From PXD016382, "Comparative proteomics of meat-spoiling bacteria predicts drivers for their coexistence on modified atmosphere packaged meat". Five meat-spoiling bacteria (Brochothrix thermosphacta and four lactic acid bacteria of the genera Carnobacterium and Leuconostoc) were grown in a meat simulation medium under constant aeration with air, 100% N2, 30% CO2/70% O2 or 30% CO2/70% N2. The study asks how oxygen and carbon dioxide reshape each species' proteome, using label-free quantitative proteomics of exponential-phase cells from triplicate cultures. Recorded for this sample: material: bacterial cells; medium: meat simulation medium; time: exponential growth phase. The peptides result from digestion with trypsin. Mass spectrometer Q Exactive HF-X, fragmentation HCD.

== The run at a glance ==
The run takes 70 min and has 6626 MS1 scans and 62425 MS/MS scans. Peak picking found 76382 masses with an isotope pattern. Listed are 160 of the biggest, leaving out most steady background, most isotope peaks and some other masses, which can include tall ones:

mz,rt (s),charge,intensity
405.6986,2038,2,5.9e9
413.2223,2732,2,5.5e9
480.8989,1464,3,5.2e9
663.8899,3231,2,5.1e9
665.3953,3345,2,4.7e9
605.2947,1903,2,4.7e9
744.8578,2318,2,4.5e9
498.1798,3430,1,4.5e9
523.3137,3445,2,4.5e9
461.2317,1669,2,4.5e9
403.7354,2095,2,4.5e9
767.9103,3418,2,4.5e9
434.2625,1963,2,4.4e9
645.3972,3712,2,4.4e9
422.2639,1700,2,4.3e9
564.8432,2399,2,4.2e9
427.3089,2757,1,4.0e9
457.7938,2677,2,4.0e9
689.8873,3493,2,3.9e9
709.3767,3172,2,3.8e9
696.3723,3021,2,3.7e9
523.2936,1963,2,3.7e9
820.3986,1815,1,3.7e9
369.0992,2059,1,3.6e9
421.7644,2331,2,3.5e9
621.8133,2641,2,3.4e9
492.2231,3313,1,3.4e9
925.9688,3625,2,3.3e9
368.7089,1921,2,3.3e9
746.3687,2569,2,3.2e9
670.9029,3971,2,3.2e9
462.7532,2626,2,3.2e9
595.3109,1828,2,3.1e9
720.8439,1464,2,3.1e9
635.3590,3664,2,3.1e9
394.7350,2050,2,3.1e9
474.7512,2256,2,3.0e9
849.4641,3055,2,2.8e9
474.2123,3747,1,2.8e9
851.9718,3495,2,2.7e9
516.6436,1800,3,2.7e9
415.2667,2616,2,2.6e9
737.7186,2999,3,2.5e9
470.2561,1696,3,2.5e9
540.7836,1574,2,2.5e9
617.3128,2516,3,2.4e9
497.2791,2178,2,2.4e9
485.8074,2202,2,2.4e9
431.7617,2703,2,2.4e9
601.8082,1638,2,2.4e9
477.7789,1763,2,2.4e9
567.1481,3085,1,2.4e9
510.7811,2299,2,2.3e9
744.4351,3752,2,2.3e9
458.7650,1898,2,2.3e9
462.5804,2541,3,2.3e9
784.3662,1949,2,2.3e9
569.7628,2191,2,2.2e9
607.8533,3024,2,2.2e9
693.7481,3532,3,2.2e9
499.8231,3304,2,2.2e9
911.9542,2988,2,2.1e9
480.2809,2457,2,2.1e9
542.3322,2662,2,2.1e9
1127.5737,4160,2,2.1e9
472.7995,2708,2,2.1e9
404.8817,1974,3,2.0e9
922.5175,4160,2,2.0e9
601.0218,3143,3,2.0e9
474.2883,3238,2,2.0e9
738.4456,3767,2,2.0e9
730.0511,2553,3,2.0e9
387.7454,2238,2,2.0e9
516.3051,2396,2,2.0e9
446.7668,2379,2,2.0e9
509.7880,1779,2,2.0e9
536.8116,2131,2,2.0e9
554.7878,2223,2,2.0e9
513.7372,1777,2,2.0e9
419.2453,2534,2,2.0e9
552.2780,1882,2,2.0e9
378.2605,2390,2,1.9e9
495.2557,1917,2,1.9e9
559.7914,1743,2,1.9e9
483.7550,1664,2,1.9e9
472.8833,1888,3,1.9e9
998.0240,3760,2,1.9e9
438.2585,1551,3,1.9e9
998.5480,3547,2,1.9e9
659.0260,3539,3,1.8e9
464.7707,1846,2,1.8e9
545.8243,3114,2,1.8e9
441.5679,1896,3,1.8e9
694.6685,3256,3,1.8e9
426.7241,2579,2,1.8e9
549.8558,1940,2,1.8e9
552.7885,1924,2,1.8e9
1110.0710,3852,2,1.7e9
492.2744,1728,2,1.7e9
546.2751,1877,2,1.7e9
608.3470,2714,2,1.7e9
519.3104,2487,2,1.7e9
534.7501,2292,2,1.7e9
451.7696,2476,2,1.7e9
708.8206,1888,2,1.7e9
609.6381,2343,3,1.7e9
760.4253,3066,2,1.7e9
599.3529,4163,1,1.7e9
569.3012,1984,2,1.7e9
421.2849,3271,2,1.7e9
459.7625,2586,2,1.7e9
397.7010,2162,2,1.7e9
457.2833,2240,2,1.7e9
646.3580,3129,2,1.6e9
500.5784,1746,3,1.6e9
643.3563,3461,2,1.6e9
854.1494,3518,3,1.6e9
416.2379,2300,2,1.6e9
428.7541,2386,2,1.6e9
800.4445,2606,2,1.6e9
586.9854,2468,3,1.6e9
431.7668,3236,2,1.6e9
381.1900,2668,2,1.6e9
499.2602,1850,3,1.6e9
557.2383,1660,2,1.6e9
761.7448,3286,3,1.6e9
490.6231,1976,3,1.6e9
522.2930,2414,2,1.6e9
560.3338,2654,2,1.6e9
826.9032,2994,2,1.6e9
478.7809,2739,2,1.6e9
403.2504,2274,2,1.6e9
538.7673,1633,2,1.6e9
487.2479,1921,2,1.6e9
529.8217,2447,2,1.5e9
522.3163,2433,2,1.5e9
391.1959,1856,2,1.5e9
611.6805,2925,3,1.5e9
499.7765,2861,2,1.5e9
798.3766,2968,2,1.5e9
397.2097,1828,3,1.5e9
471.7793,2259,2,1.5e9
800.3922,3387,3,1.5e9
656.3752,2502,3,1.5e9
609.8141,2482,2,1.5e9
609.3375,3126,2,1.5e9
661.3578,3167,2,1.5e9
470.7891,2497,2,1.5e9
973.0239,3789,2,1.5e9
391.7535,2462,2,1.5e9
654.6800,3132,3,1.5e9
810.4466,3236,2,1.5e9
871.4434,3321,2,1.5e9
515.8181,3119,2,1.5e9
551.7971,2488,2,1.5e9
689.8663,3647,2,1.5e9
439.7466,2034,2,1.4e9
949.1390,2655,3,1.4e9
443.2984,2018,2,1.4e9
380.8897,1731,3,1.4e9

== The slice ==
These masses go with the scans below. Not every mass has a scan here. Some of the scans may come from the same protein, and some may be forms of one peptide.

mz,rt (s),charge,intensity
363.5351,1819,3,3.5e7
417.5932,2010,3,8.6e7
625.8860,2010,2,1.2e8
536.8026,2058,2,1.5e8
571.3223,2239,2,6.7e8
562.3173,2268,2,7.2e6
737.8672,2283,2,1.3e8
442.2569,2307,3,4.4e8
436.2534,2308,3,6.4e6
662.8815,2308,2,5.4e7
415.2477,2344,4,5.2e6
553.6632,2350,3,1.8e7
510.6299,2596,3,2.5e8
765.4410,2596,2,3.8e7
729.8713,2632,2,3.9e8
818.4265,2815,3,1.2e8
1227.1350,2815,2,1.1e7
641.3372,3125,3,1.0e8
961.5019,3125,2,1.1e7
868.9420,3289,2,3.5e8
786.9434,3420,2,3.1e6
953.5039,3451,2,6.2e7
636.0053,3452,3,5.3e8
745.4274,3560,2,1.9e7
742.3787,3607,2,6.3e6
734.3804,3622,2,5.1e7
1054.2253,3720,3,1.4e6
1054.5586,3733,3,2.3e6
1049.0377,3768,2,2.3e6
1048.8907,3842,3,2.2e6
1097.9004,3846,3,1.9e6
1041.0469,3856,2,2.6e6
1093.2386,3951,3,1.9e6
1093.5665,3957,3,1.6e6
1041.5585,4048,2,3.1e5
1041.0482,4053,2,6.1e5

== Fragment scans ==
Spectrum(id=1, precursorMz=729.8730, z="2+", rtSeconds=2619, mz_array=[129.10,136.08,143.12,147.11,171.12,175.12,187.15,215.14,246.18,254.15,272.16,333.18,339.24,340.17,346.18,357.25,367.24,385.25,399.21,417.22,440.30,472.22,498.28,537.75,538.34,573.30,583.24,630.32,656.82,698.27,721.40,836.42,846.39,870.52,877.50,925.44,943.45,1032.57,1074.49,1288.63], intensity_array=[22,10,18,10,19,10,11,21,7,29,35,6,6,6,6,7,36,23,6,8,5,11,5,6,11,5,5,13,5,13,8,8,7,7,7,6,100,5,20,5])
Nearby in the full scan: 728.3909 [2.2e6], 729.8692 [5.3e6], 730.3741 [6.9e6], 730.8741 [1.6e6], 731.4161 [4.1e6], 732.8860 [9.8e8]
Possible peptides:
  AVTLMPSEGPDDVK (0.99)
From: PTS system mannose-specific EIIAB component (RAK27_14615, A0AAW9JTM5)
Annotated peaks: 129.10: y1-H2O, 143.12: a2, 147.11: y1, 171.12: b2, 187.15: int TL-CO, 215.14: int TL, 246.18: y2, 254.15: b3-H2O, 272.16: b3, 346.18: int TLM, 357.25: a4, 367.24: b4-H2O, 385.25: b4, 472.22: y9++, 498.28: b5-H2O, 537.75: y10++, 573.30: y5, 583.24: int PSEGPD, 630.32: y6, 846.39: y8, 925.44: y9-H2O, 943.45: y9, 1074.49: y10, 1288.63: y12

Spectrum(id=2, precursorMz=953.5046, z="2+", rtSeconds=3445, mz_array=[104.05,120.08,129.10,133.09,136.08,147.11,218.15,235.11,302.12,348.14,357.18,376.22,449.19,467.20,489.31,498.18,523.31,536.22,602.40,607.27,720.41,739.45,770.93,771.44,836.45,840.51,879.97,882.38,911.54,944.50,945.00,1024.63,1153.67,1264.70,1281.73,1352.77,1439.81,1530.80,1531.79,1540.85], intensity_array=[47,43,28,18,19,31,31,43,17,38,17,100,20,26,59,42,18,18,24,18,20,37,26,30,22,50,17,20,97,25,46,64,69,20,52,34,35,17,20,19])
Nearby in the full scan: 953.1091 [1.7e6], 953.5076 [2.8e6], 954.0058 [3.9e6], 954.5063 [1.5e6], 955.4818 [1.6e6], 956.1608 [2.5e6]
Possible peptides:
  FSMTSAQEIATHIIGTAK (0.70)
  FSMTSAQEIATHILGTAK (0.30)
From: PTS system mannose-specific EIIAB component (RAK27_14615, A0AAW9JTM5)
Annotated peaks for the first candidate: 104.05: imm. M, 120.08: imm. F, 129.10: y1-H2O, 147.11: y1, 218.15: y2, 235.11: b2, 348.14: b3-H2O, 376.22: y4, 449.19: b4-H2O, 467.20: b4, 489.31: y5, 536.22: b5-H2O, 602.40: y6, 607.27: b6-H2O, 720.41: y14++, 739.45: y7, 770.93: y15++, 771.44: y15++ 13C, 836.45: y16++, 840.51: y8, 879.97: y17++, 882.38: b8, 911.54: y9, 944.50: precursor-H2O++, 945.00: precursor-NH3++, 1024.63: y10, 1153.67: y11, 1264.70: y12-NH3, 1281.73: y12, 1352.77: y13, 1439.81: y14, 1540.85: y15

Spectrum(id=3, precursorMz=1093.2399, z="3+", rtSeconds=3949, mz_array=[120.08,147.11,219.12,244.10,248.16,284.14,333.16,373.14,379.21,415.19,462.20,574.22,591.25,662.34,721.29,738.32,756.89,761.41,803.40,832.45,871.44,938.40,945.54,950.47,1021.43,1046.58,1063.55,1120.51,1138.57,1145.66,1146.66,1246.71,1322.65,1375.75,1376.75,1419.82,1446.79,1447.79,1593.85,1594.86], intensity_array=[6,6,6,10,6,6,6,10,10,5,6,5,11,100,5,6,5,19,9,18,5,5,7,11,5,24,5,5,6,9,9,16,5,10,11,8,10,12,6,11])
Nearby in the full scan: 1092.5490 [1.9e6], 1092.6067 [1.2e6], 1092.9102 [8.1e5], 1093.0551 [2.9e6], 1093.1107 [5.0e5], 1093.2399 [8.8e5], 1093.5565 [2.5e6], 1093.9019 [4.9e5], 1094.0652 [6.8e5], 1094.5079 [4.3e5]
Possible peptides:
  MVGIILASHGEFAEGILQSGAMIFGEQENVK as its M+2 isotope (0.60)
  none of these (0.40)
From: PTS system mannose-specific EIIAB component (RAK27_14615, A0AAW9JTM5), if the peptide is right
Annotated peaks: 120.08: imm. F, 147.11: y1, 756.89: b15++, 803.40: y7, 950.47: y8, 1063.55: y9, 1322.65: y12

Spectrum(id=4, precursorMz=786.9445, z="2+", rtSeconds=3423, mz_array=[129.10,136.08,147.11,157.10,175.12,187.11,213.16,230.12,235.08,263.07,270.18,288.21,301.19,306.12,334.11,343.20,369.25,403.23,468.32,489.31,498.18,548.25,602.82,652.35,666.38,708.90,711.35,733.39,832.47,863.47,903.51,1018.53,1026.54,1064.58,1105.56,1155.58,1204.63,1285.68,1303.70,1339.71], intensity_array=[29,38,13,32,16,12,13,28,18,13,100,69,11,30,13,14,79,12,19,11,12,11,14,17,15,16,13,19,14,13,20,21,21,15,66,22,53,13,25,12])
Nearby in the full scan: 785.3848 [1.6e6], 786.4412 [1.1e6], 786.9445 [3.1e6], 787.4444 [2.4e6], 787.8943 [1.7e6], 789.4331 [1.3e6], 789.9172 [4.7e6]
Possible peptides:
  (+43.01)-IIVVSDAVSKDDLR (0.85)
  none of these (0.15)
From: PTS system mannose-specific EIIAB component (RAK27_14615, A0AAW9JTM5)
Annotated peaks: 129.10: a1, 157.10: b1, 175.12: y1, 187.11: int VS, 213.16: int IV, 270.18: b2, 288.21: y2, 369.25: b3, 403.23: y3, 468.32: b4, 602.82: y11++, 652.35: y12++, 708.90: y13++, 733.39: y6, 832.47: y7, 1018.53: y9, 1105.56: y10, 1204.63: y11, 1285.68: b12, 1303.70: y12

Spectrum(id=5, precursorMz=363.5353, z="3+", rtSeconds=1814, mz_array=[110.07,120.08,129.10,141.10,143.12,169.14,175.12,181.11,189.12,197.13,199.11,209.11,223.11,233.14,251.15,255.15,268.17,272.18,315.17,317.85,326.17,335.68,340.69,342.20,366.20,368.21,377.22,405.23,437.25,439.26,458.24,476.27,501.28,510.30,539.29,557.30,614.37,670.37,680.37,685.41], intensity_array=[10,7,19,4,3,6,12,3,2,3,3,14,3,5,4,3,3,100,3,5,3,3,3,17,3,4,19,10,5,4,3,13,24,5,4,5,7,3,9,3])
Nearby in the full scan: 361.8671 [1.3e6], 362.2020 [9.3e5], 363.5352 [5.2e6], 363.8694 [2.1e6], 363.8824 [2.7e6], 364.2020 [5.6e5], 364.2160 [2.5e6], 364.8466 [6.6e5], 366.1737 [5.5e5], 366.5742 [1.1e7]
Possible peptides:
  M(+15.99)IEIAKDPR (0.45)
  MIEISKDPR (0.40)
From: PTS system mannose-specific EIIAB component (RAK27_14615, A0AAW9JTM5), if the peptide is right
Annotated peaks for the first candidate: 175.12: y1, 233.14: a2, 255.15: y2-NH3, 272.18: y2

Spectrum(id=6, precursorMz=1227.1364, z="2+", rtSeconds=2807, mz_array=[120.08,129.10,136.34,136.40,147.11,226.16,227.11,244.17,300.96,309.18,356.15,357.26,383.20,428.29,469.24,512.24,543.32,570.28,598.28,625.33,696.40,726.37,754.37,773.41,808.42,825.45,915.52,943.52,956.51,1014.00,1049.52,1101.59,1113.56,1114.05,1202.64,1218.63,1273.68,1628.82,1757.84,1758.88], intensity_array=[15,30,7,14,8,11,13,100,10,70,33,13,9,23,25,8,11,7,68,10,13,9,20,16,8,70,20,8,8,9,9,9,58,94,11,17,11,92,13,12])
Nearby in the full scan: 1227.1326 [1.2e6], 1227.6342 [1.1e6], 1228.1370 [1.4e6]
Possible peptides:
  VKPEELEPEEATSAAVTEDALPK (0.99)
From: PTS system mannose-specific EIIAB component (RAK27_14615, A0AAW9JTM5)
Annotated peaks: 129.10: y1-H2O, 147.11: y1, 226.16: y2-H2O, 227.11: int PE, 244.17: y2, 356.15: int PEE, 357.26: y3, 428.29: y4, 469.24: int PEEL, 543.32: y5, 598.28: int PEELE, 696.40: b6, 773.41: y7, 808.42: b7-NH3, 825.45: b7, 943.52: y9, 1101.59: y11, 1113.56: y21++, 1114.05: y21++ 13C, 1202.64: y12, 1218.63: precursor-NH3++, 1273.68: y13, 1628.82: y16

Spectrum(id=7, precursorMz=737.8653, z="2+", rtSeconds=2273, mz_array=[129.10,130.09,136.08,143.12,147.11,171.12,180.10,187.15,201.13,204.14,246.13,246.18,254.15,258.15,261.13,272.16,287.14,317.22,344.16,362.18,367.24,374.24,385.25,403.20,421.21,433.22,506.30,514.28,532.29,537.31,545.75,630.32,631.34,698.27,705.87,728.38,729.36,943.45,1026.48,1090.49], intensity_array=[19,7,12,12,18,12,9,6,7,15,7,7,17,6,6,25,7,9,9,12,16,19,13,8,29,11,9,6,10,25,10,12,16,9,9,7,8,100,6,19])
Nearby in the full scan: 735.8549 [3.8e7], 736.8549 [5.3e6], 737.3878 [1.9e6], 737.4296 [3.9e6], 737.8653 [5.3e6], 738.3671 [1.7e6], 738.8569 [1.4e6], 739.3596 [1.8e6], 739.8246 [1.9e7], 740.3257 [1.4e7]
Relative to scan 1, the neutral mass is about 15.98 Da heavier. Recurring here: scan 1's b2, b3, b4, y1, y2, y6 and y9. Moved by the same mass, divided by the ion's charge: that scan's y10 to 1090.49, y10++ to 545.75.
Possible peptides:
  AVTLM(+15.99)PSEGPDDVK (0.99)
From: PTS system mannose-specific EIIAB component (RAK27_14615, A0AAW9JTM5)
Annotated peaks: 129.10: y1-H2O, 130.09: y1-NH3, 143.12: a2, 147.11: y1, 171.12: b2, 201.13: int VT, 246.18: y2, 254.15: b3-H2O, 261.13: int LM(+15.99), 272.16: b3, 362.18: int TLM(+15.99), 367.24: b4-H2O, 385.25: b4, 514.28: b5-H2O, 532.29: b5, 545.75: y10++, 630.32: y6, 705.87: precursor-CH4SO++, 729.36: precursor-NH3++, 943.45: y9, 1026.48: y10-CH4SO, 1090.49: y10

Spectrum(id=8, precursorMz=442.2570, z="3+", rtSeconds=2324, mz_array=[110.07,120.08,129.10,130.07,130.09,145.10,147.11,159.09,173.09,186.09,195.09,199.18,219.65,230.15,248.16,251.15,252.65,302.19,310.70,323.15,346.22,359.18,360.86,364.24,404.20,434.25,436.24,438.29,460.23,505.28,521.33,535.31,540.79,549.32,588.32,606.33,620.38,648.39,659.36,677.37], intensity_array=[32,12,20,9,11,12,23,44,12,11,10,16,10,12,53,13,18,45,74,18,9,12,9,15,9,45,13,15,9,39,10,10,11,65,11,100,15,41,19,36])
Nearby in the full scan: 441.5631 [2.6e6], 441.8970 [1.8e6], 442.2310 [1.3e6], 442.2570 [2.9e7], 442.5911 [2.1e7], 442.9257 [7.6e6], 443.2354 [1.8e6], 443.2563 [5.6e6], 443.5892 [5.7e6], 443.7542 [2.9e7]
Possible peptides:
  LLHGQVATAWTK (0.99)
From: PTS system mannose-specific EIIAB component (RAK27_14615, A0AAW9JTM5)
Annotated peaks: 110.07: imm. H, 129.10: y1-H2O, 130.09: y1-NH3, 145.10: int AT-CO, 147.11: y1, 159.09: imm. W, 173.09: int AT, 186.09: int GQ, 195.09: int HG, 199.18: a2, 230.15: y2-H2O, 248.16: y2, 251.15: int LH, 323.15: int HGQ, 359.18: int TAW, 364.24: b3, 434.25: y3, 436.24: int LHGQ, 460.23: int TAWT, 505.28: y4, 521.33: a5, 540.79: y10-H2O++, 549.32: b5, 588.32: y5-H2O, 606.33: y5, 648.39: b6, 659.36: y6-H2O, 677.37: y6

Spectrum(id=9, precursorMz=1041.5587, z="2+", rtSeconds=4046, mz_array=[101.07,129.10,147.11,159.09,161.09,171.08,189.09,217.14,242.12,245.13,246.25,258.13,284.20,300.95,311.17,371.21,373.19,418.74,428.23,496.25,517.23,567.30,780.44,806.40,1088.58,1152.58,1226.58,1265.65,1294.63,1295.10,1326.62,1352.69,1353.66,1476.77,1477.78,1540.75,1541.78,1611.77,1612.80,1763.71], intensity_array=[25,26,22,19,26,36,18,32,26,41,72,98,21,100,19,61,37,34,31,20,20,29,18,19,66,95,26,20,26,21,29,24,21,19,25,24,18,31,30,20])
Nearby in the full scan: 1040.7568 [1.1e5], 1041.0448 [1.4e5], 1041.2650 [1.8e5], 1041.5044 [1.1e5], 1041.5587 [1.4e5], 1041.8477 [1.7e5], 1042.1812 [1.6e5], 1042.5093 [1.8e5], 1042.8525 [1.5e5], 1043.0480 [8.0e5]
Possible peptides:
  WAIVAGMSLPM(+15.99)VIEAYASR as its M+1 isotope (0.90)
From: PTS system mannose-specific EIIAB component (RAK27_14615, A0AAW9JTM5)
Annotated peaks: 159.09: imm. W, 258.13: b2, 371.21: b3, 496.25: y4, 567.30: y5, 806.40: y15++, 1088.58: y10-CH4SO, 1152.58: y10, 1265.65: y11, 1352.69: y12, 1540.75: y14, 1611.77: y15

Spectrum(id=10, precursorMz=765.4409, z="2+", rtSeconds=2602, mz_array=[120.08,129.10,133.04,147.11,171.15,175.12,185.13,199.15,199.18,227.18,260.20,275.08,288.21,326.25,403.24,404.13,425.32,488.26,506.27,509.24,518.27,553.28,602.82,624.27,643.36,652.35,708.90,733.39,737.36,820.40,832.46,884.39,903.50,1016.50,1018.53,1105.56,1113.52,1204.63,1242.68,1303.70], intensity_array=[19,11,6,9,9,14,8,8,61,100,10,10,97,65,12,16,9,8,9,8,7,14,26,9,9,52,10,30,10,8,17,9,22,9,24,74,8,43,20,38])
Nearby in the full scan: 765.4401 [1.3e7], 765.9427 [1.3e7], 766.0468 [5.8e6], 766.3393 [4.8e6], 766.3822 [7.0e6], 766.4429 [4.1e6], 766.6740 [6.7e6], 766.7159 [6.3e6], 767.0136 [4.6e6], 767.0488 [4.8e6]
Against scan 4, this peptide measures about 43.01 Da lighter. Recurring here: that scan's y7, y9, y10, y11, y11++, y12, y12++ and y13++. Moved by the same mass: scan 4's b2 to 227.18, b3 to 326.25, b4 to 425.32, b12 to 1242.68.
Possible peptides:
  IIVVSDAVSKDDLR (0.99)
From: PTS system mannose-specific EIIAB component (RAK27_14615, A0AAW9JTM5)
Annotated peaks: 175.12: y1, 199.18: a2, 227.18: b2, 288.21: y2, 326.25: b3, 403.24: y3, 425.32: b4, 518.27: y4, 553.28: y10++, 602.82: y11++, 652.35: y12++, 708.90: y13++, 733.39: y6, 832.46: y7, 903.50: y8, 1018.53: y9, 1105.56: y10, 1204.63: y11, 1242.68: b12, 1303.70: y12

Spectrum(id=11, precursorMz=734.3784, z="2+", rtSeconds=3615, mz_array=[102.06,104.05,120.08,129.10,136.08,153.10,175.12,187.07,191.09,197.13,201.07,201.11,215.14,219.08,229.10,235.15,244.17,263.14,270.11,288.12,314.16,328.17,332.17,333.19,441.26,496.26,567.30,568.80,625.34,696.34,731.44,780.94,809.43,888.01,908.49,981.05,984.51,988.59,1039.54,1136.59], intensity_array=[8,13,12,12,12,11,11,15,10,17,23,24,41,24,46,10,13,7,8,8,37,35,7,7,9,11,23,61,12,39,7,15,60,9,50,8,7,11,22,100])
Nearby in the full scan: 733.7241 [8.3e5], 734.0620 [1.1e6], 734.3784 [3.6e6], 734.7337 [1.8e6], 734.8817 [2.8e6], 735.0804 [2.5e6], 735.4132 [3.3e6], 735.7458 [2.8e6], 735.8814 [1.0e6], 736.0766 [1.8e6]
Possible peptides:
  MSLPMVIEAYASR (0.99)
From: PTS system mannose-specific EIIAB component (RAK27_14615, A0AAW9JTM5)
Annotated peaks: 102.06: imm. E, 104.05: imm. M, 136.08: imm. Y, 175.12: y1, 191.09: a2, 201.07: b2-H2O, 201.11: int PM-CO, 219.08: b2, 229.10: int PM, 314.16: b3-H2O, 328.17: int PMV, 332.17: b3, 333.19: y3, 441.26: int LPMV, 496.26: y4, 567.30: y5, 568.80: y10++, 625.34: y11++, 696.34: y6, 809.43: y7, 908.49: y8, 1039.54: y9, 1136.59: y10

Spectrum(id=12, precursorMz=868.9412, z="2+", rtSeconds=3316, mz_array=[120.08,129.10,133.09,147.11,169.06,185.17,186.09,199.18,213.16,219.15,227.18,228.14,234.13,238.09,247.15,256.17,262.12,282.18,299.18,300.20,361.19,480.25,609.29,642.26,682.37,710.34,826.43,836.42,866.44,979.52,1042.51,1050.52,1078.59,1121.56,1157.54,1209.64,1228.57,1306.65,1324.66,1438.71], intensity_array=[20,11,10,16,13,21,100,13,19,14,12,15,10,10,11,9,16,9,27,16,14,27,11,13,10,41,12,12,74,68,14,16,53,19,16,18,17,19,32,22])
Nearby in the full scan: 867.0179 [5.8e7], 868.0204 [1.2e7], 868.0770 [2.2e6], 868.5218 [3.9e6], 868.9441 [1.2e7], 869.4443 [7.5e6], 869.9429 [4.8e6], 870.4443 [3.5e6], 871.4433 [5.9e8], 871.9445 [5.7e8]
Possible peptides:
  VLSMGQADVDAFENLK (0.90)
From: PTS system mannose-specific EIIAB component (RAK27_14615, A0AAW9JTM5)
Annotated peaks: 120.08: imm. F, 129.10: y1-H2O, 147.11: y1, 185.17: a2, 213.16: b2, 282.18: b3-H2O, 300.20: b3, 710.34: y13-H2O++, 836.42: y7, 1050.52: y9, 1121.56: y10, 1306.65: y12

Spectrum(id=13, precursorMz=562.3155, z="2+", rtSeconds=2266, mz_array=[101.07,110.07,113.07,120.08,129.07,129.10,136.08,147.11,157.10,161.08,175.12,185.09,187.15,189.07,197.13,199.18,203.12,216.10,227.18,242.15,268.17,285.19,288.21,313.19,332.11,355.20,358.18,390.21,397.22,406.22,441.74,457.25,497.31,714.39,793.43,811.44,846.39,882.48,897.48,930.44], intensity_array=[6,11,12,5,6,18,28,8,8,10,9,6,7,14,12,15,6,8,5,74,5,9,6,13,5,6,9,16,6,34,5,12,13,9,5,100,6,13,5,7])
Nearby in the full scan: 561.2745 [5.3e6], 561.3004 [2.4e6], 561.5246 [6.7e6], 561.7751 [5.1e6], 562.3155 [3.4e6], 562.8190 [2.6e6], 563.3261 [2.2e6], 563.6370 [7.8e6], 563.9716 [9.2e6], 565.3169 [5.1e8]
Possible peptides:
  GALAPGTVVGD(-18.01)GK (0.85)
  none of these (0.15)
From: PTS system mannose-specific EIIAB component (RAK27_14615, A0AAW9JTM5)
Annotated peaks: 101.07: a2, 129.07: b2, 129.10: y1-H2O, 147.11: y1, 157.10: int VG, 242.15: b3, 285.19: a4, 313.19: b4, 355.20: int PGTV, 358.18: y4, 397.22: y9-H2O++, 406.22: y9++, 441.74: y10++, 457.25: y5, 714.39: y8, 793.43: y9-H2O, 811.44: y9, 882.48: y10

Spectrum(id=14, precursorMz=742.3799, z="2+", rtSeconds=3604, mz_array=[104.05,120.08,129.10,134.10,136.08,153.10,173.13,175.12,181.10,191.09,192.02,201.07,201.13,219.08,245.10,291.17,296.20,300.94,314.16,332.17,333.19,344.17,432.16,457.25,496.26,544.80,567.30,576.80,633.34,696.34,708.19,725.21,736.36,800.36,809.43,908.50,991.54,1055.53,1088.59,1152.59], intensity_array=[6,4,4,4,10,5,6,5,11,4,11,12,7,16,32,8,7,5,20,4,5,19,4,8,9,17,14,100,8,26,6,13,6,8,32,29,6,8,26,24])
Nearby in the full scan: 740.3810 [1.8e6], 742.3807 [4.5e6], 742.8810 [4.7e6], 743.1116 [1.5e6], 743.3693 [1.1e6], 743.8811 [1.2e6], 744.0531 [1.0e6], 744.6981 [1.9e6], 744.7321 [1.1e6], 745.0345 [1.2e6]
Relative to scan 11, the neutral mass is about 16.00 Da heavier. Recurring here: scan 11's b3, y1, y3, y4, y5, y6, y7 and y8. Moved by the same mass, divided by the ion's charge: that scan's y9 to 1055.53, y10 to 1152.59, y10++ to 576.80, y11++ to 633.34.
Possible peptides:
  MSLPM(+15.99)VIEAYASR (0.99)
From: PTS system mannose-specific EIIAB component (RAK27_14615, A0AAW9JTM5)
Annotated peaks: 104.05: imm. M, 136.08: imm. Y, 173.13: int SL-CO, 175.12: y1, 191.09: a2, 201.07: b2-H2O, 201.13: int SL, 219.08: b2, 245.10: int PM(+15.99), 314.16: b3-H2O, 332.17: b3, 333.19: y3, 344.17: int PM(+15.99)V, 457.25: int LPM(+15.99)V, 496.26: y4, 544.80: y10-CH4SO++, 567.30: y5, 576.80: y10++, 633.34: y11++, 696.34: y6, 809.43: y7, 908.50: y8, 991.54: y9-CH4SO, 1055.53: y9, 1088.59: y10-CH4SO, 1152.59: y10

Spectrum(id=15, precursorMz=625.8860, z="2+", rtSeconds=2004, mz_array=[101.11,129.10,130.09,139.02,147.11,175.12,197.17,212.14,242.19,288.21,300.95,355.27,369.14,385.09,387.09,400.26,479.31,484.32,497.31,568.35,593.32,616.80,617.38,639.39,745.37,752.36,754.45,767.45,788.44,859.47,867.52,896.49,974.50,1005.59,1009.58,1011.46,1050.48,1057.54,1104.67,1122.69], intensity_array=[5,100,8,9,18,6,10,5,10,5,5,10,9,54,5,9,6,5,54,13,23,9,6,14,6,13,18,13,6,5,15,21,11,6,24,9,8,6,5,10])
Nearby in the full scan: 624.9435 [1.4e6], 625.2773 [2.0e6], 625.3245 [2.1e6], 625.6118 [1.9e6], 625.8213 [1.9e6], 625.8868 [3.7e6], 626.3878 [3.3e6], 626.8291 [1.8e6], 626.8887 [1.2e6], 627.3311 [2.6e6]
Possible peptides:
  KLIEQAAPPGVK (0.99)
From: PTS system mannose-specific EIIAB component (RAK27_14615, A0AAW9JTM5)
Annotated peaks: 101.11: a1, 129.10: y1-H2O, 130.09: y1-NH3, 147.11: y1, 242.19: b2, 355.27: b3, 400.26: y4, 484.32: b4, 497.31: y5, 568.35: y6, 617.38: precursor-NH3++, 639.39: y7, 754.45: b7, 767.45: y8, 896.49: y9, 1005.59: b10, 1009.58: y10, 1104.67: b11

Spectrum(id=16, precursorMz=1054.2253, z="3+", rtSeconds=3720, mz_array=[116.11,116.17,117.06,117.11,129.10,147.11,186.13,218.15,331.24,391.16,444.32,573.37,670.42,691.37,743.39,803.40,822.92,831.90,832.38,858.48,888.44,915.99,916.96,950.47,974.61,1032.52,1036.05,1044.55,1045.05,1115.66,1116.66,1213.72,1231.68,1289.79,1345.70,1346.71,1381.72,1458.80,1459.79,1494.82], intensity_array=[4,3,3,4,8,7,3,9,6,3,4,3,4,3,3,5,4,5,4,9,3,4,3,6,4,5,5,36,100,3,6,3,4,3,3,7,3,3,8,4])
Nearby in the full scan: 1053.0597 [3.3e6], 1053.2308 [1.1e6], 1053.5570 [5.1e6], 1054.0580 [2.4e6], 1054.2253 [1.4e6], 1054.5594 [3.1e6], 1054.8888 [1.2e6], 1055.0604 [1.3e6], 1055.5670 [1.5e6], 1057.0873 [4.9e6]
Possible peptides:
  VGIILASHGEFAEGILQSGAM(+15.99)IFGEQENVK (0.60)
  none of these (0.40)
From: PTS system mannose-specific EIIAB component (RAK27_14615, A0AAW9JTM5), if the peptide is right
Annotated peaks: 129.10: a2, 147.11: y1, 691.37: b14++, 803.40: y7, 950.47: y8, 1381.72: b14, 1494.82: b15
Likely also present: QFDAGKLDDAAGTIEELLAK (2+), giving 218.15: y2, 331.24: y3, 391.16: b3, 444.32: y4, 573.37: y5, 1345.70: y13

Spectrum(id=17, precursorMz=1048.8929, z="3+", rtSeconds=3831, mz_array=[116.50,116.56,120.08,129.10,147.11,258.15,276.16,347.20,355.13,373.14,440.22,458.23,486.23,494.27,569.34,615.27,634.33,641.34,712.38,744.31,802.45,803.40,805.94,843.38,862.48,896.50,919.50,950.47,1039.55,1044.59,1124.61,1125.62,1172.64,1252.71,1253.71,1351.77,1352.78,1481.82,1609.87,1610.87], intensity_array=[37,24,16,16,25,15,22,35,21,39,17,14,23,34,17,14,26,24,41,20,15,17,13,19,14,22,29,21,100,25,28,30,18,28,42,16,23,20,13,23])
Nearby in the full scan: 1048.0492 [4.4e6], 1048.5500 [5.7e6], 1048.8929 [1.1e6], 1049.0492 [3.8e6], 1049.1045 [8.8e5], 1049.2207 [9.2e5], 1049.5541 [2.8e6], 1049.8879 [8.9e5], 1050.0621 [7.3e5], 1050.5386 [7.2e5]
Possible peptides:
  VGIILASHGEFAEGILQSGAMIFGEQENVK (0.60)
  none of these (0.40)
From: PTS system mannose-specific EIIAB component (RAK27_14615, A0AAW9JTM5), if the peptide is right
Annotated peaks: 120.08: imm. F, 129.10: a2, 147.11: y1, 803.40: y7, 950.47: y8, 1124.61: b11, 1125.62: b11 13C

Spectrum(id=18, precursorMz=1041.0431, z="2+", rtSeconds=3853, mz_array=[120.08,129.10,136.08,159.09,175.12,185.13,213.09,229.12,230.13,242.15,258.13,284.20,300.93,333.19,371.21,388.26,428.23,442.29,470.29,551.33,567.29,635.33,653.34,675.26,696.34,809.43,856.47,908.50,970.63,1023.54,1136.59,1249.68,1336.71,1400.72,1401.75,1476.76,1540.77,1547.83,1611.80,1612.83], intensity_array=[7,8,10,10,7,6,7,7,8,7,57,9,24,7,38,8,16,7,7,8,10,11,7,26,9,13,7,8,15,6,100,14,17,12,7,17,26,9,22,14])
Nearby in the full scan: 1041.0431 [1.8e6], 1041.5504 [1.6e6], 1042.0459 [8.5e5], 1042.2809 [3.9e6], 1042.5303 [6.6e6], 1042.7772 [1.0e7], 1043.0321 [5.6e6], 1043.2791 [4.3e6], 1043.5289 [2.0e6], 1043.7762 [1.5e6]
Compared with scan 14, the neutral mass is about 597.33 Da heavier. Recurring here: that scan's y1, y3, y5, y6, y7 and y8.
Possible peptides:
  WAIVAGM(+15.99)SLPMVIEAYASR (0.99)
From: PTS system mannose-specific EIIAB component (RAK27_14615, A0AAW9JTM5)
Annotated peaks: 136.08: imm. Y, 159.09: imm. W, 175.12: y1, 185.13: int AI, 230.13: a2, 258.13: b2, 284.20: int AIV, 333.19: y3, 371.21: b3, 442.29: a4, 470.29: b4, 567.29: y5, 696.34: y6, 809.43: y7, 908.50: y8, 1136.59: y10, 1249.68: y11, 1336.71: y12, 1540.77: y14, 1611.80: y15

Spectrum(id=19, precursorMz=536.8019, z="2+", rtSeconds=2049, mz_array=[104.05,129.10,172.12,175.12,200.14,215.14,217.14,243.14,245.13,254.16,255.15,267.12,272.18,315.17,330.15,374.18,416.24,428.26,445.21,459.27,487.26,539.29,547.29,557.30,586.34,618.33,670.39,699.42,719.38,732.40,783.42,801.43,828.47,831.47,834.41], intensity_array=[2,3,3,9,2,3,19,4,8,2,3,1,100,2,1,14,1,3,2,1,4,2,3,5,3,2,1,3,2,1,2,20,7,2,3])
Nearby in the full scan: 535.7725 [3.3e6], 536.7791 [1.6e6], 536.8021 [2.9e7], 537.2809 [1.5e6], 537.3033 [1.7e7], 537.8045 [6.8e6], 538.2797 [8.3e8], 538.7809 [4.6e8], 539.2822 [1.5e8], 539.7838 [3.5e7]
Possible peptides:
  MIEIAKDPR (0.99)
From: PTS system mannose-specific EIIAB component (RAK27_14615, A0AAW9JTM5)
Annotated peaks: 104.05: imm. M, 175.12: y1, 200.14: int AK, 215.14: int IE-CO, 217.14: a2, 243.14: int IE, 245.13: b2, 254.16: y2-H2O, 255.15: y2-NH3, 272.18: y2, 315.17: int AKD, 374.18: b3, 428.26: int IAKD, 459.27: a4, 487.26: b4, 586.34: y5, 699.42: y6, 783.42: b7-H2O, 801.43: b7, 828.47: y7

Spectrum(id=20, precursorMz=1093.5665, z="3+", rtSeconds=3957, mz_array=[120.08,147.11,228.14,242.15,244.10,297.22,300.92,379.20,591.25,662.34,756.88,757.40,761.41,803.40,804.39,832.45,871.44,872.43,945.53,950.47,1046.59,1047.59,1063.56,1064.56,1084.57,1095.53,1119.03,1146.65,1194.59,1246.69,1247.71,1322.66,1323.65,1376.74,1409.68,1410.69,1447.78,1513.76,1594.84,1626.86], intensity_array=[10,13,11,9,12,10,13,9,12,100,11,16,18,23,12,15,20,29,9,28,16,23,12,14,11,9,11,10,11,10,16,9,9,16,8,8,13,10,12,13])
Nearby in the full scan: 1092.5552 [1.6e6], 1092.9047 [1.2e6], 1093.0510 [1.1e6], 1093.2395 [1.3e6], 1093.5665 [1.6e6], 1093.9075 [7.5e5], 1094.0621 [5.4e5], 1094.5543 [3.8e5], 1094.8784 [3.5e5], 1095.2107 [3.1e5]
Possible peptides:
  MVGIILASHGEFAEGILQSGAMIFGEQENVK as its M+3 isotope (0.65)
  MVGIILASHGEFAEGILQ(+0.98)SGAMIFGEQENVK as its M+2 isotope (0.25)
From: PTS system mannose-specific EIIAB component (RAK27_14615, A0AAW9JTM5)
Annotated peaks for the first candidate: 120.08: imm. F, 147.11: y1, 756.88: b15++, 803.40: y7, 950.47: y8, 1063.56: y9, 1064.56: y9 13C, 1084.57: y20++, 1194.59: y10, 1322.66: y12, 1323.65: y12 13C, 1409.68: y13, 1410.69: y13 13C

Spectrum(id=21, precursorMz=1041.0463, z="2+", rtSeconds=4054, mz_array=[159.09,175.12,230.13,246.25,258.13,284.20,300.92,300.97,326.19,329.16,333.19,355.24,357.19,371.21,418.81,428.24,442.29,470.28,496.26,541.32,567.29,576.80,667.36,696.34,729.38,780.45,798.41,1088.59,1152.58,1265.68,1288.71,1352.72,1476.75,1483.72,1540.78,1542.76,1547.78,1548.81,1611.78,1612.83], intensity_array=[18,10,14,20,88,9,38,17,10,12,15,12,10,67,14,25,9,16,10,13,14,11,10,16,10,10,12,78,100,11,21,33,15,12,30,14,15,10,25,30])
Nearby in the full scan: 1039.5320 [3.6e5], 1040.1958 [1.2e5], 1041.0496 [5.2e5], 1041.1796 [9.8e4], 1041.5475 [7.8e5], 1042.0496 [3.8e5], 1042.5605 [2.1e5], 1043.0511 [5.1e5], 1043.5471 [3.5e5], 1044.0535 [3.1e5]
Same precursor as scan 18, but 3 min later. A modification may sit on another residue here, which would move the fragments between the two sites. Recurring here: that scan's b3, b4, y1, y3, y5, y6, y14 and y15.
Possible peptides:
  WAIVAGMSLPM(+15.99)VIEAYASR (0.99)
From: PTS system mannose-specific EIIAB component (RAK27_14615, A0AAW9JTM5)
Annotated peaks: 159.09: imm. W, 175.12: y1, 230.13: a2, 258.13: b2, 284.20: int AIV, 333.19: y3, 355.24: int AIVA, 371.21: b3, 470.28: b4, 496.26: y4, 541.32: b5, 567.29: y5, 576.80: y10++, 696.34: y6, 729.38: b7, 798.41: b8-H2O, 1088.59: y10-CH4SO, 1152.58: y10, 1265.68: y11, 1288.71: y12-CH4SO, 1352.72: y12, 1483.72: y13, 1540.78: y14, 1611.78: y15

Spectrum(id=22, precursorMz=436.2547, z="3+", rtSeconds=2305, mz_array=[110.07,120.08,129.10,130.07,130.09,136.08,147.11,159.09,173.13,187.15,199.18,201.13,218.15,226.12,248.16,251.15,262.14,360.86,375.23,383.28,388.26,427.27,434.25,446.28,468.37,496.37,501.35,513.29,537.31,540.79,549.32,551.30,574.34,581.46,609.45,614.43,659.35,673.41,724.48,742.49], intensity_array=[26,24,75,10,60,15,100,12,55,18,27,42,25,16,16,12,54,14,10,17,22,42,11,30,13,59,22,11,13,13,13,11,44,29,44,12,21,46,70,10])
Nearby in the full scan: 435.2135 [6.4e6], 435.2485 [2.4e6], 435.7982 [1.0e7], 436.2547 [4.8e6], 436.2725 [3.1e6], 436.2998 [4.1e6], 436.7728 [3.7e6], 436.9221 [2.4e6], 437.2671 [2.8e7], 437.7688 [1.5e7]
Relative to scan 8, this peptide measures about 18.01 Da lighter. Recurring here: that scan's b5, y1, y2 and y3.
Possible peptides:
  LLHGQVAT(-18.01)AWTK (0.85)
  none of these (0.15)
From: PTS system mannose-specific EIIAB component (RAK27_14615, A0AAW9JTM5)
Annotated peaks: 110.07: imm. H, 129.10: y1-H2O, 130.09: y1-NH3, 147.11: y1, 159.09: imm. W, 199.18: a2, 226.12: int AT(-18.01)A, 248.16: y2, 360.86: y10+++, 434.25: y3, 540.79: y10++, 549.32: b5

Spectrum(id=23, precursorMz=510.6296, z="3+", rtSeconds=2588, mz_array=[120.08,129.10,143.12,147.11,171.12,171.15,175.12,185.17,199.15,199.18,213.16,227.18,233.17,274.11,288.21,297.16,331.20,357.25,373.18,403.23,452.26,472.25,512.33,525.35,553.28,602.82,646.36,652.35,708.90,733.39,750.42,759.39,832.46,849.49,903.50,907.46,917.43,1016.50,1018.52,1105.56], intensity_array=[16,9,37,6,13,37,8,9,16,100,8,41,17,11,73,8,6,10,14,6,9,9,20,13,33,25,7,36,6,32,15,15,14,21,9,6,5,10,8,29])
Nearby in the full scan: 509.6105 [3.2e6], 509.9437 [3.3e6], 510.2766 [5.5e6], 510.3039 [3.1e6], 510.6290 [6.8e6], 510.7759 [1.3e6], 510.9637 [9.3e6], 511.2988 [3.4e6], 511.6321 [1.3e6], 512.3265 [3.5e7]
Same neutral mass as scan 10, in a different charge state and at about the same time. Shared peaks include scan 10's y7, y8, y9, y10, y10++, y11++, y12++ and y13++.
Possible peptides:
  IIVVSDAVSKDDLR (0.99)
From: PTS system mannose-specific EIIAB component (RAK27_14615, A0AAW9JTM5)
Annotated peaks: 143.12: int AV-CO, 171.12: int AV, 175.12: y1, 185.17: int IV-CO, 199.18: a2, 213.16: int IV, 227.18: b2, 274.11: int SDA, 288.21: y2, 373.18: int VSDA, 403.23: y3, 452.26: y8++, 472.25: int KDDL, 553.28: y10++, 602.82: y11++, 646.36: y5, 652.35: y12++, 708.90: y13++, 733.39: y6, 832.46: y7, 903.50: y8, 1018.52: y9, 1105.56: y10

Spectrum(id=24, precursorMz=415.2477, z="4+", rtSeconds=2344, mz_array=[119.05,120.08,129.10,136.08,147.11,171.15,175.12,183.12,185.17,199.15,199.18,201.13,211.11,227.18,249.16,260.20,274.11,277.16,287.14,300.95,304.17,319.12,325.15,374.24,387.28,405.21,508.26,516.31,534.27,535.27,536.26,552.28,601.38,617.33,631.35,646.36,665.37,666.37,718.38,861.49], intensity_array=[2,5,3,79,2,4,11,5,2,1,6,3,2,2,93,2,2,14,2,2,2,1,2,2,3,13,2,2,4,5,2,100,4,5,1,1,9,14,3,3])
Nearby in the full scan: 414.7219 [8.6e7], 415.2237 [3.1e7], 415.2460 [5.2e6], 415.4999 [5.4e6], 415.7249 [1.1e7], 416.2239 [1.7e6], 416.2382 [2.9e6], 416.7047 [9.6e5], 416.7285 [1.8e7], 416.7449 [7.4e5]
Relative to scan 10, this peptide measures about 128.09 Da heavier. Shared peaks include that scan's b2. Moved by the same mass, divided by the ion's charge: scan 10's y4 to 646.36 (y5 here), y6 to 861.49 (y7 here), y10++ to 617.33 (y11++ here).
Possible peptides:
  IIVVSDAVSKDDLRK (0.90)
From: PTS system mannose-specific EIIAB component (RAK27_14615, A0AAW9JTM5)
Annotated peaks: 129.10: y1-H2O, 147.11: y1, 199.18: a2, 227.18: b2, 516.31: y9++, 617.33: y11++, 646.36: y5, 861.49: y7

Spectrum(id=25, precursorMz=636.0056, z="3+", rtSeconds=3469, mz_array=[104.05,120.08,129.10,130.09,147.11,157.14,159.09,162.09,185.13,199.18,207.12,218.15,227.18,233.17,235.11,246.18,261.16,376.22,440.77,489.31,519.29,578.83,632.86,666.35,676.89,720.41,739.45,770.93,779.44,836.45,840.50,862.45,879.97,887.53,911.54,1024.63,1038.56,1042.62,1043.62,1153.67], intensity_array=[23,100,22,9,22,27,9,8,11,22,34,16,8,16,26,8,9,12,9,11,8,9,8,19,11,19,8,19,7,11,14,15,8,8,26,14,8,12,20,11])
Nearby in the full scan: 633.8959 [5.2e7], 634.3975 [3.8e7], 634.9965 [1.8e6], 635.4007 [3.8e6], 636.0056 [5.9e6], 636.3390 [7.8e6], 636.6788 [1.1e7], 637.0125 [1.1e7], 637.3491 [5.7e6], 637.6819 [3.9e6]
Possible peptides:
  FSMTSAQEIATHIIGTAK (0.70)
  FSMTSAQEIATHILGTAK (0.30)
From: PTS system mannose-specific EIIAB component (RAK27_14615, A0AAW9JTM5)
Annotated peaks for the first candidate: 104.05: imm. M, 120.08: imm. F, 129.10: y1-H2O, 130.09: y1-NH3, 147.11: y1, 199.18: int II-CO, 207.12: a2, 218.15: y2, 227.18: int II, 235.11: b2, 376.22: y4, 489.31: y5, 632.86: y12-NH3++, 676.89: y13++, 720.41: y14++, 739.45: y7, 770.93: y15++, 836.45: y16++, 840.50: y8, 879.97: y17++, 911.54: y9, 1024.63: y10, 1153.67: y11
Likely also present: ALDEAEKITSALFTGDVK (3+), giving 185.13: b2, 246.18: y2, 519.29: y5, 666.35: y6, 779.44: y7, 1038.56: y10

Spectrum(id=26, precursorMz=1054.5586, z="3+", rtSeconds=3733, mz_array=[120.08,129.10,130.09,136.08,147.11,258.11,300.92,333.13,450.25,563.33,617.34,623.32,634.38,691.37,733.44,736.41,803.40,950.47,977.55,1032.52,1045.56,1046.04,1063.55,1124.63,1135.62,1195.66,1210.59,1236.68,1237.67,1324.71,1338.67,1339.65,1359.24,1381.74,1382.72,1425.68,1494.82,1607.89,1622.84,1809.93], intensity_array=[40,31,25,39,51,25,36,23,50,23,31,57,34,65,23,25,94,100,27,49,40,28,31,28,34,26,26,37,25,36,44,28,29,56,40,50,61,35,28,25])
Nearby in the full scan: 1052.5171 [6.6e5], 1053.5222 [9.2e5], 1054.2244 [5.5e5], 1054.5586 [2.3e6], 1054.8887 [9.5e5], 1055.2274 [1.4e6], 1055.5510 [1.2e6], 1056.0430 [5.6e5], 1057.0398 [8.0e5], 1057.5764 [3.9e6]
Possible peptides:
  VGIILASHGEFAEGILQSGAM(+15.99)IFGEQENVK as its M+1 isotope (0.90)
From: PTS system mannose-specific EIIAB component (RAK27_14615, A0AAW9JTM5)
Annotated peaks: 120.08: imm. F, 129.10: a2, 130.09: y1-NH3, 147.11: y1, 258.11: int EQ, 617.34: y5, 691.37: b14++, 803.40: y7, 950.47: y8, 977.55: b10, 1045.56: y9-H2O, 1063.55: y9, 1124.63: b11, 1195.66: b12, 1210.59: y10, 1324.71: b13, 1338.67: y12, 1381.74: b14, 1425.68: y13, 1494.82: b15, 1607.89: b16

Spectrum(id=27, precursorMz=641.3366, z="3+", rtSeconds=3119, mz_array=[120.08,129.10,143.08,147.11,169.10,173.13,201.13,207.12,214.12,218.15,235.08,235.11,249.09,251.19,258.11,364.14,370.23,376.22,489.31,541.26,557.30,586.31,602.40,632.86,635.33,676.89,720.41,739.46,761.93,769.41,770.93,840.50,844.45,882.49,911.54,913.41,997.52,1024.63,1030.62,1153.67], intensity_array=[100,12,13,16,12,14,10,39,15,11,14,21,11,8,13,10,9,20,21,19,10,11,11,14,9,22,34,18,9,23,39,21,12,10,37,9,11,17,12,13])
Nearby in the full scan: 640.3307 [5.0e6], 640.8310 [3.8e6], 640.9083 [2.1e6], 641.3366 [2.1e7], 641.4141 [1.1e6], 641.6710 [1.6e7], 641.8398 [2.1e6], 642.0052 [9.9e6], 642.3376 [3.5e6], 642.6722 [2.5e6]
Possible peptides:
  FSM(+15.99)TSAQEIATHIIGTAK (0.70)
  FSM(+15.99)TSAQEIATHILGTAK (0.30)
From: PTS system mannose-specific EIIAB component (RAK27_14615, A0AAW9JTM5)
Annotated peaks for the first candidate: 120.08: imm. F, 129.10: y1-H2O, 147.11: y1, 201.13: y2-NH3, 207.12: a2, 218.15: y2, 235.08: int SM(+15.99), 235.11: b2, 249.09: int M(+15.99)T, 258.11: int QE, 364.14: b3-H2O, 370.23: y7++, 376.22: y4, 489.31: y5, 602.40: y6, 632.86: y12-NH3++, 635.33: precursor-H2O+++, 676.89: y13++, 720.41: y14++, 739.46: y7, 761.93: y15-H2O++, 770.93: y15++, 840.50: y8, 844.45: y16++, 911.54: y9, 1024.63: y10, 1153.67: y11
Likely also present: AAAADLGYFNIR (2+), giving 143.08: b2, 214.12: b3, 769.41: y6, 882.49: y7, 997.52: y8

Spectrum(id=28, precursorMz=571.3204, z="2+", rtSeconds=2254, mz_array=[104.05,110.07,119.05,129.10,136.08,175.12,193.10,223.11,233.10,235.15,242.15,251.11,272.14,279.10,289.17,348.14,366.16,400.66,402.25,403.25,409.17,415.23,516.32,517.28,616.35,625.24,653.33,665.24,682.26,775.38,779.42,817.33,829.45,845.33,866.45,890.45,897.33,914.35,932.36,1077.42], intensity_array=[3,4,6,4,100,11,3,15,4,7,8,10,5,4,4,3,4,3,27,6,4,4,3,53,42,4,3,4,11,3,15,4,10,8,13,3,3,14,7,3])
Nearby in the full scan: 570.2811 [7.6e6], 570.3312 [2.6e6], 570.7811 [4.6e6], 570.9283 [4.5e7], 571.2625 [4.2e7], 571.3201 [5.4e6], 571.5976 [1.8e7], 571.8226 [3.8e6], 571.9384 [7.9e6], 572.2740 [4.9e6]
Relative to scan 13, the neutral mass is about 18.01 Da heavier. The peaks in common include scan 13's b3. Moved by the same mass, divided by the ion's charge: that scan's y9 to 829.45, y9++ to 415.23.
Possible peptides:
  GALAPGTVVGDGK (0.60)
  none of these (0.40)
From: PTS system mannose-specific EIIAB component (RAK27_14615, A0AAW9JTM5), if the peptide is right
Annotated peaks: 242.15: b3, 415.23: y9++, 829.45: y9

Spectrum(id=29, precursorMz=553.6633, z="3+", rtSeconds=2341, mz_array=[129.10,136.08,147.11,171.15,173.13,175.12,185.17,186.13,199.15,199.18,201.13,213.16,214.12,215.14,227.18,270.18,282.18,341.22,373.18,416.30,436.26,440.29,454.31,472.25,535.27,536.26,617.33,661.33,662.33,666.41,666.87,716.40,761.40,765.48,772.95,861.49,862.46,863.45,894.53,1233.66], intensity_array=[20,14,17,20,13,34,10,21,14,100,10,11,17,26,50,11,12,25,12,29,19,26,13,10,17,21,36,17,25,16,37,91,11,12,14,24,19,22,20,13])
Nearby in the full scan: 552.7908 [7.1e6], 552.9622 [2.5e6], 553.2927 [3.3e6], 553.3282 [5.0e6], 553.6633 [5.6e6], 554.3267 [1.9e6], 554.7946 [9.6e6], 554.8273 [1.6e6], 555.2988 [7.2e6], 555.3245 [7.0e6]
Possible peptides:
  IIVVSDAVSKDDLRK as its M+1 isotope (0.99)
From: PTS system mannose-specific EIIAB component (RAK27_14615, A0AAW9JTM5)
Annotated peaks: 129.10: y1-H2O, 147.11: y1, 171.15: int VV-CO, 185.17: int IV-CO, 199.15: int VV, 199.18: a2, 213.16: int IV, 227.18: b2, 373.18: int VSDA, 416.30: y3, 472.25: int KDDL, 617.33: y11++, 666.87: y12++, 716.40: y13++, 772.95: y14++, 861.49: y7, 1233.66: y11

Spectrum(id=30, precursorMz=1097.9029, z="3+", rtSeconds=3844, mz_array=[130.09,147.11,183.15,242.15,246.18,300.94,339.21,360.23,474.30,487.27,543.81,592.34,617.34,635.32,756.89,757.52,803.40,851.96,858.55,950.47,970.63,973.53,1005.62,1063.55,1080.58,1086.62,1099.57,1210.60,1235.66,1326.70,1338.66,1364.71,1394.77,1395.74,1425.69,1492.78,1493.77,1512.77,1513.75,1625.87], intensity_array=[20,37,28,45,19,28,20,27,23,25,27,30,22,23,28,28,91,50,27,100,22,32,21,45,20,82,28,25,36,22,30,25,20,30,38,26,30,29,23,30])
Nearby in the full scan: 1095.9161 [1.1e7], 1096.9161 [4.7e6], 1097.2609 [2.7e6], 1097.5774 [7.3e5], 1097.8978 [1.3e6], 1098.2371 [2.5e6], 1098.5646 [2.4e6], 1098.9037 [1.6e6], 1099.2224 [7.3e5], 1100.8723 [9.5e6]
Possible peptides:
  MVGIILASHGEFAEGILQSGAM(+15.99)IFGEQENVK (0.90)
From: PTS system mannose-specific EIIAB component (RAK27_14615, A0AAW9JTM5)
Annotated peaks: 130.09: y1-NH3, 147.11: y1, 242.15: int LQ, 246.18: y2, 360.23: y3, 617.34: y5, 756.89: b15++, 803.40: y7, 950.47: y8, 1063.55: y9, 1210.60: y10, 1326.70: b13, 1338.66: y12, 1425.69: y13, 1493.77: y28-H2O++, 1512.77: b15, 1625.87: b16

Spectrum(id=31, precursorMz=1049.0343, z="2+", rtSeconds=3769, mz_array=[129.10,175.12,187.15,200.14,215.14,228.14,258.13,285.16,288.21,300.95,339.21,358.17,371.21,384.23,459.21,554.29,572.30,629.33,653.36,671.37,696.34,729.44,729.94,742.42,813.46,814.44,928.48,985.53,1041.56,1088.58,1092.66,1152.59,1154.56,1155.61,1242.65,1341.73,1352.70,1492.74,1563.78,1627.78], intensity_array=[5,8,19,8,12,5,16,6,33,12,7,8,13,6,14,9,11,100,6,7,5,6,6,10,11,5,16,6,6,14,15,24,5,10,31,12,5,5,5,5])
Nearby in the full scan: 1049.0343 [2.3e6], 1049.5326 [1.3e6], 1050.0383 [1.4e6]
Against scan 21, the neutral mass is about 15.98 Da heavier. Shared peaks include that scan's b2, b3, y1, y6, y10 and y12.
Possible peptides:
  WAIVAGM(+15.99)SLPM(+15.99)VIEAYASR (0.90)
From: PTS system mannose-specific EIIAB component (RAK27_14615, A0AAW9JTM5)
Annotated peaks: 175.12: y1, 258.13: b2, 371.21: b3, 696.34: y6, 1088.58: y10-CH4SO, 1152.59: y10, 1352.70: y12

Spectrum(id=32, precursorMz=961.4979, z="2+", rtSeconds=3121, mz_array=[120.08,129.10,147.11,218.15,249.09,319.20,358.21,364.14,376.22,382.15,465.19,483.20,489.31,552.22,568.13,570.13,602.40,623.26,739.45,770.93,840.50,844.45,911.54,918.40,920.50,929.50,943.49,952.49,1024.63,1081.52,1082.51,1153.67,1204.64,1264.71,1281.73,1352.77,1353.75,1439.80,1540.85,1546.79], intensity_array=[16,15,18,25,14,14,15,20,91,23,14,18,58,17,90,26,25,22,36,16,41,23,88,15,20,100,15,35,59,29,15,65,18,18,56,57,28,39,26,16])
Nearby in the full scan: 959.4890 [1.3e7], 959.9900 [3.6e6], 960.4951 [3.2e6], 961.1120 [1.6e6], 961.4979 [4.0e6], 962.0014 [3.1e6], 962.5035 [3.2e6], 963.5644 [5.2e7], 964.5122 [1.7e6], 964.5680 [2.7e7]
Possible peptides:
  FSM(+15.99)TSAQEIATHIIGTAK (0.70)
  FSM(+15.99)TSAQEIATHILGTAK (0.30)
From: PTS system mannose-specific EIIAB component (RAK27_14615, A0AAW9JTM5)
Annotated peaks for the first candidate: 120.08: imm. F, 129.10: y1-H2O, 147.11: y1, 218.15: y2, 249.09: int M(+15.99)T, 319.20: y3, 358.21: y4-H2O, 364.14: b3-H2O, 376.22: y4, 382.15: b3, 465.19: b4-H2O, 483.20: b4, 489.31: y5, 552.22: b5-H2O, 602.40: y6, 623.26: b6-H2O, 739.45: y7, 770.93: y15++, 840.50: y8, 844.45: y16++, 911.54: y9, 929.50: precursor-CH4SO++, 952.49: precursor-H2O++, 1024.63: y10, 1153.67: y11, 1264.71: y12-NH3, 1281.73: y12, 1352.77: y13, 1439.80: y14, 1540.85: y15, 1546.79: b14

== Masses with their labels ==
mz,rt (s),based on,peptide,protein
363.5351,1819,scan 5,M(+15.99)IEIAKDPR (only a guess),"PTS system mannose-specific EIIAB component (A0AAW9JTM5), if the peptide is right"
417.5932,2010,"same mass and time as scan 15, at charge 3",KLIEQAAPPGVK,PTS system mannose-specific EIIAB component (A0AAW9JTM5)
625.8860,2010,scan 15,KLIEQAAPPGVK,PTS system mannose-specific EIIAB component (A0AAW9JTM5)
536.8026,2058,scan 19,MIEIAKDPR,PTS system mannose-specific EIIAB component (A0AAW9JTM5)
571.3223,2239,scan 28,GALAPGTVVGDGK (uncertain),"PTS system mannose-specific EIIAB component (A0AAW9JTM5), if the peptide is right"
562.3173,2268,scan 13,GALAPGTVVGD(-18.01)GK,PTS system mannose-specific EIIAB component (A0AAW9JTM5)
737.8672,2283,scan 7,AVTLM(+15.99)PSEGPDDVK,PTS system mannose-specific EIIAB component (A0AAW9JTM5)
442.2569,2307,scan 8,LLHGQVATAWTK,PTS system mannose-specific EIIAB component (A0AAW9JTM5)
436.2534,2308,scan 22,LLHGQVAT(-18.01)AWTK,PTS system mannose-specific EIIAB component (A0AAW9JTM5)
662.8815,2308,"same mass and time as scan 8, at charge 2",LLHGQVATAWTK,PTS system mannose-specific EIIAB component (A0AAW9JTM5)
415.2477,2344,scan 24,IIVVSDAVSKDDLRK,PTS system mannose-specific EIIAB component (A0AAW9JTM5)
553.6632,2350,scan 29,IIVVSDAVSKDDLRK as its M+1 isotope,PTS system mannose-specific EIIAB component (A0AAW9JTM5)
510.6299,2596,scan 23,IIVVSDAVSKDDLR,PTS system mannose-specific EIIAB component (A0AAW9JTM5)
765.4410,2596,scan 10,IIVVSDAVSKDDLR,PTS system mannose-specific EIIAB component (A0AAW9JTM5)
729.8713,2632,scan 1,AVTLMPSEGPDDVK,PTS system mannose-specific EIIAB component (A0AAW9JTM5)
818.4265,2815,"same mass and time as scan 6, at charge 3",VKPEELEPEEATSAAVTEDALPK,PTS system mannose-specific EIIAB component (A0AAW9JTM5)
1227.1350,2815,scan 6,VKPEELEPEEATSAAVTEDALPK,PTS system mannose-specific EIIAB component (A0AAW9JTM5)
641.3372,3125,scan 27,FSM(+15.99)TSAQEIATHIIGTAK (I or L uncertain),PTS system mannose-specific EIIAB component (A0AAW9JTM5)
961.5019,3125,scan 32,FSM(+15.99)TSAQEIATHIIGTAK (I or L uncertain),PTS system mannose-specific EIIAB component (A0AAW9JTM5)
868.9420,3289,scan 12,VLSMGQADVDAFENLK,PTS system mannose-specific EIIAB component (A0AAW9JTM5)
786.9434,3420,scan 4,(+43.01)-IIVVSDAVSKDDLR,PTS system mannose-specific EIIAB component (A0AAW9JTM5)
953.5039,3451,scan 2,FSMTSAQEIATHIIGTAK (I or L uncertain),PTS system mannose-specific EIIAB component (A0AAW9JTM5)
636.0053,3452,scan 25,FSMTSAQEIATHIIGTAK (I or L uncertain),PTS system mannose-specific EIIAB component (A0AAW9JTM5)
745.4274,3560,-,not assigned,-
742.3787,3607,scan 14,MSLPM(+15.99)VIEAYASR,PTS system mannose-specific EIIAB component (A0AAW9JTM5)
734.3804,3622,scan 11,MSLPMVIEAYASR,PTS system mannose-specific EIIAB component (A0AAW9JTM5)
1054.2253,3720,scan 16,VGIILASHGEFAEGILQSGAM(+15.99)IFGEQENVK (uncertain),"PTS system mannose-specific EIIAB component (A0AAW9JTM5), if the peptide is right"
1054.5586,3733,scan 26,VGIILASHGEFAEGILQSGAM(+15.99)IFGEQENVK as its M+1 isotope,PTS system mannose-specific EIIAB component (A0AAW9JTM5)
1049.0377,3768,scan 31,WAIVAGM(+15.99)SLPM(+15.99)VIEAYASR,PTS system mannose-specific EIIAB component (A0AAW9JTM5)
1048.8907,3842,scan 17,VGIILASHGEFAEGILQSGAMIFGEQENVK (uncertain),"PTS system mannose-specific EIIAB component (A0AAW9JTM5), if the peptide is right"
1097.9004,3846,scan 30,MVGIILASHGEFAEGILQSGAM(+15.99)IFGEQENVK,PTS system mannose-specific EIIAB component (A0AAW9JTM5)
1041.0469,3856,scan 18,WAIVAGM(+15.99)SLPMVIEAYASR,PTS system mannose-specific EIIAB component (A0AAW9JTM5)
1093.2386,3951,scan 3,MVGIILASHGEFAEGILQSGAMIFGEQENVK as its M+2 isotope (uncertain),"PTS system mannose-specific EIIAB component (A0AAW9JTM5), if the peptide is right"
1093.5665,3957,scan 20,MVGIILASHGEFAEGILQSGAMIFGEQENVK as its M+3 isotope (uncertain),PTS system mannose-specific EIIAB component (A0AAW9JTM5)
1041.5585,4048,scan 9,WAIVAGMSLPM(+15.99)VIEAYASR as its M+1 isotope,PTS system mannose-specific EIIAB component (A0AAW9JTM5)
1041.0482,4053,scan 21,WAIVAGMSLPM(+15.99)VIEAYASR,PTS system mannose-specific EIIAB component (A0AAW9JTM5)

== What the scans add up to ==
- Scans 1, 2, 4, 6, 7, 8, 9, 10, 11, 12, 13, 14, 15, 18, 19, 20, 21, 22, 23, 24, 25, 26, 27, 29, 30, 31 and 32: 14 peptides of PTS system mannose-specific EIIAB component (RAK27_14615, A0AAW9JTM5). These scans cover residues 1-45, 87-123, 128-163, 175-186, 193-219, 228-236 and 282-297 of its 330 residues. Scans 3, 5, 16, 17 and 28 may belong here too.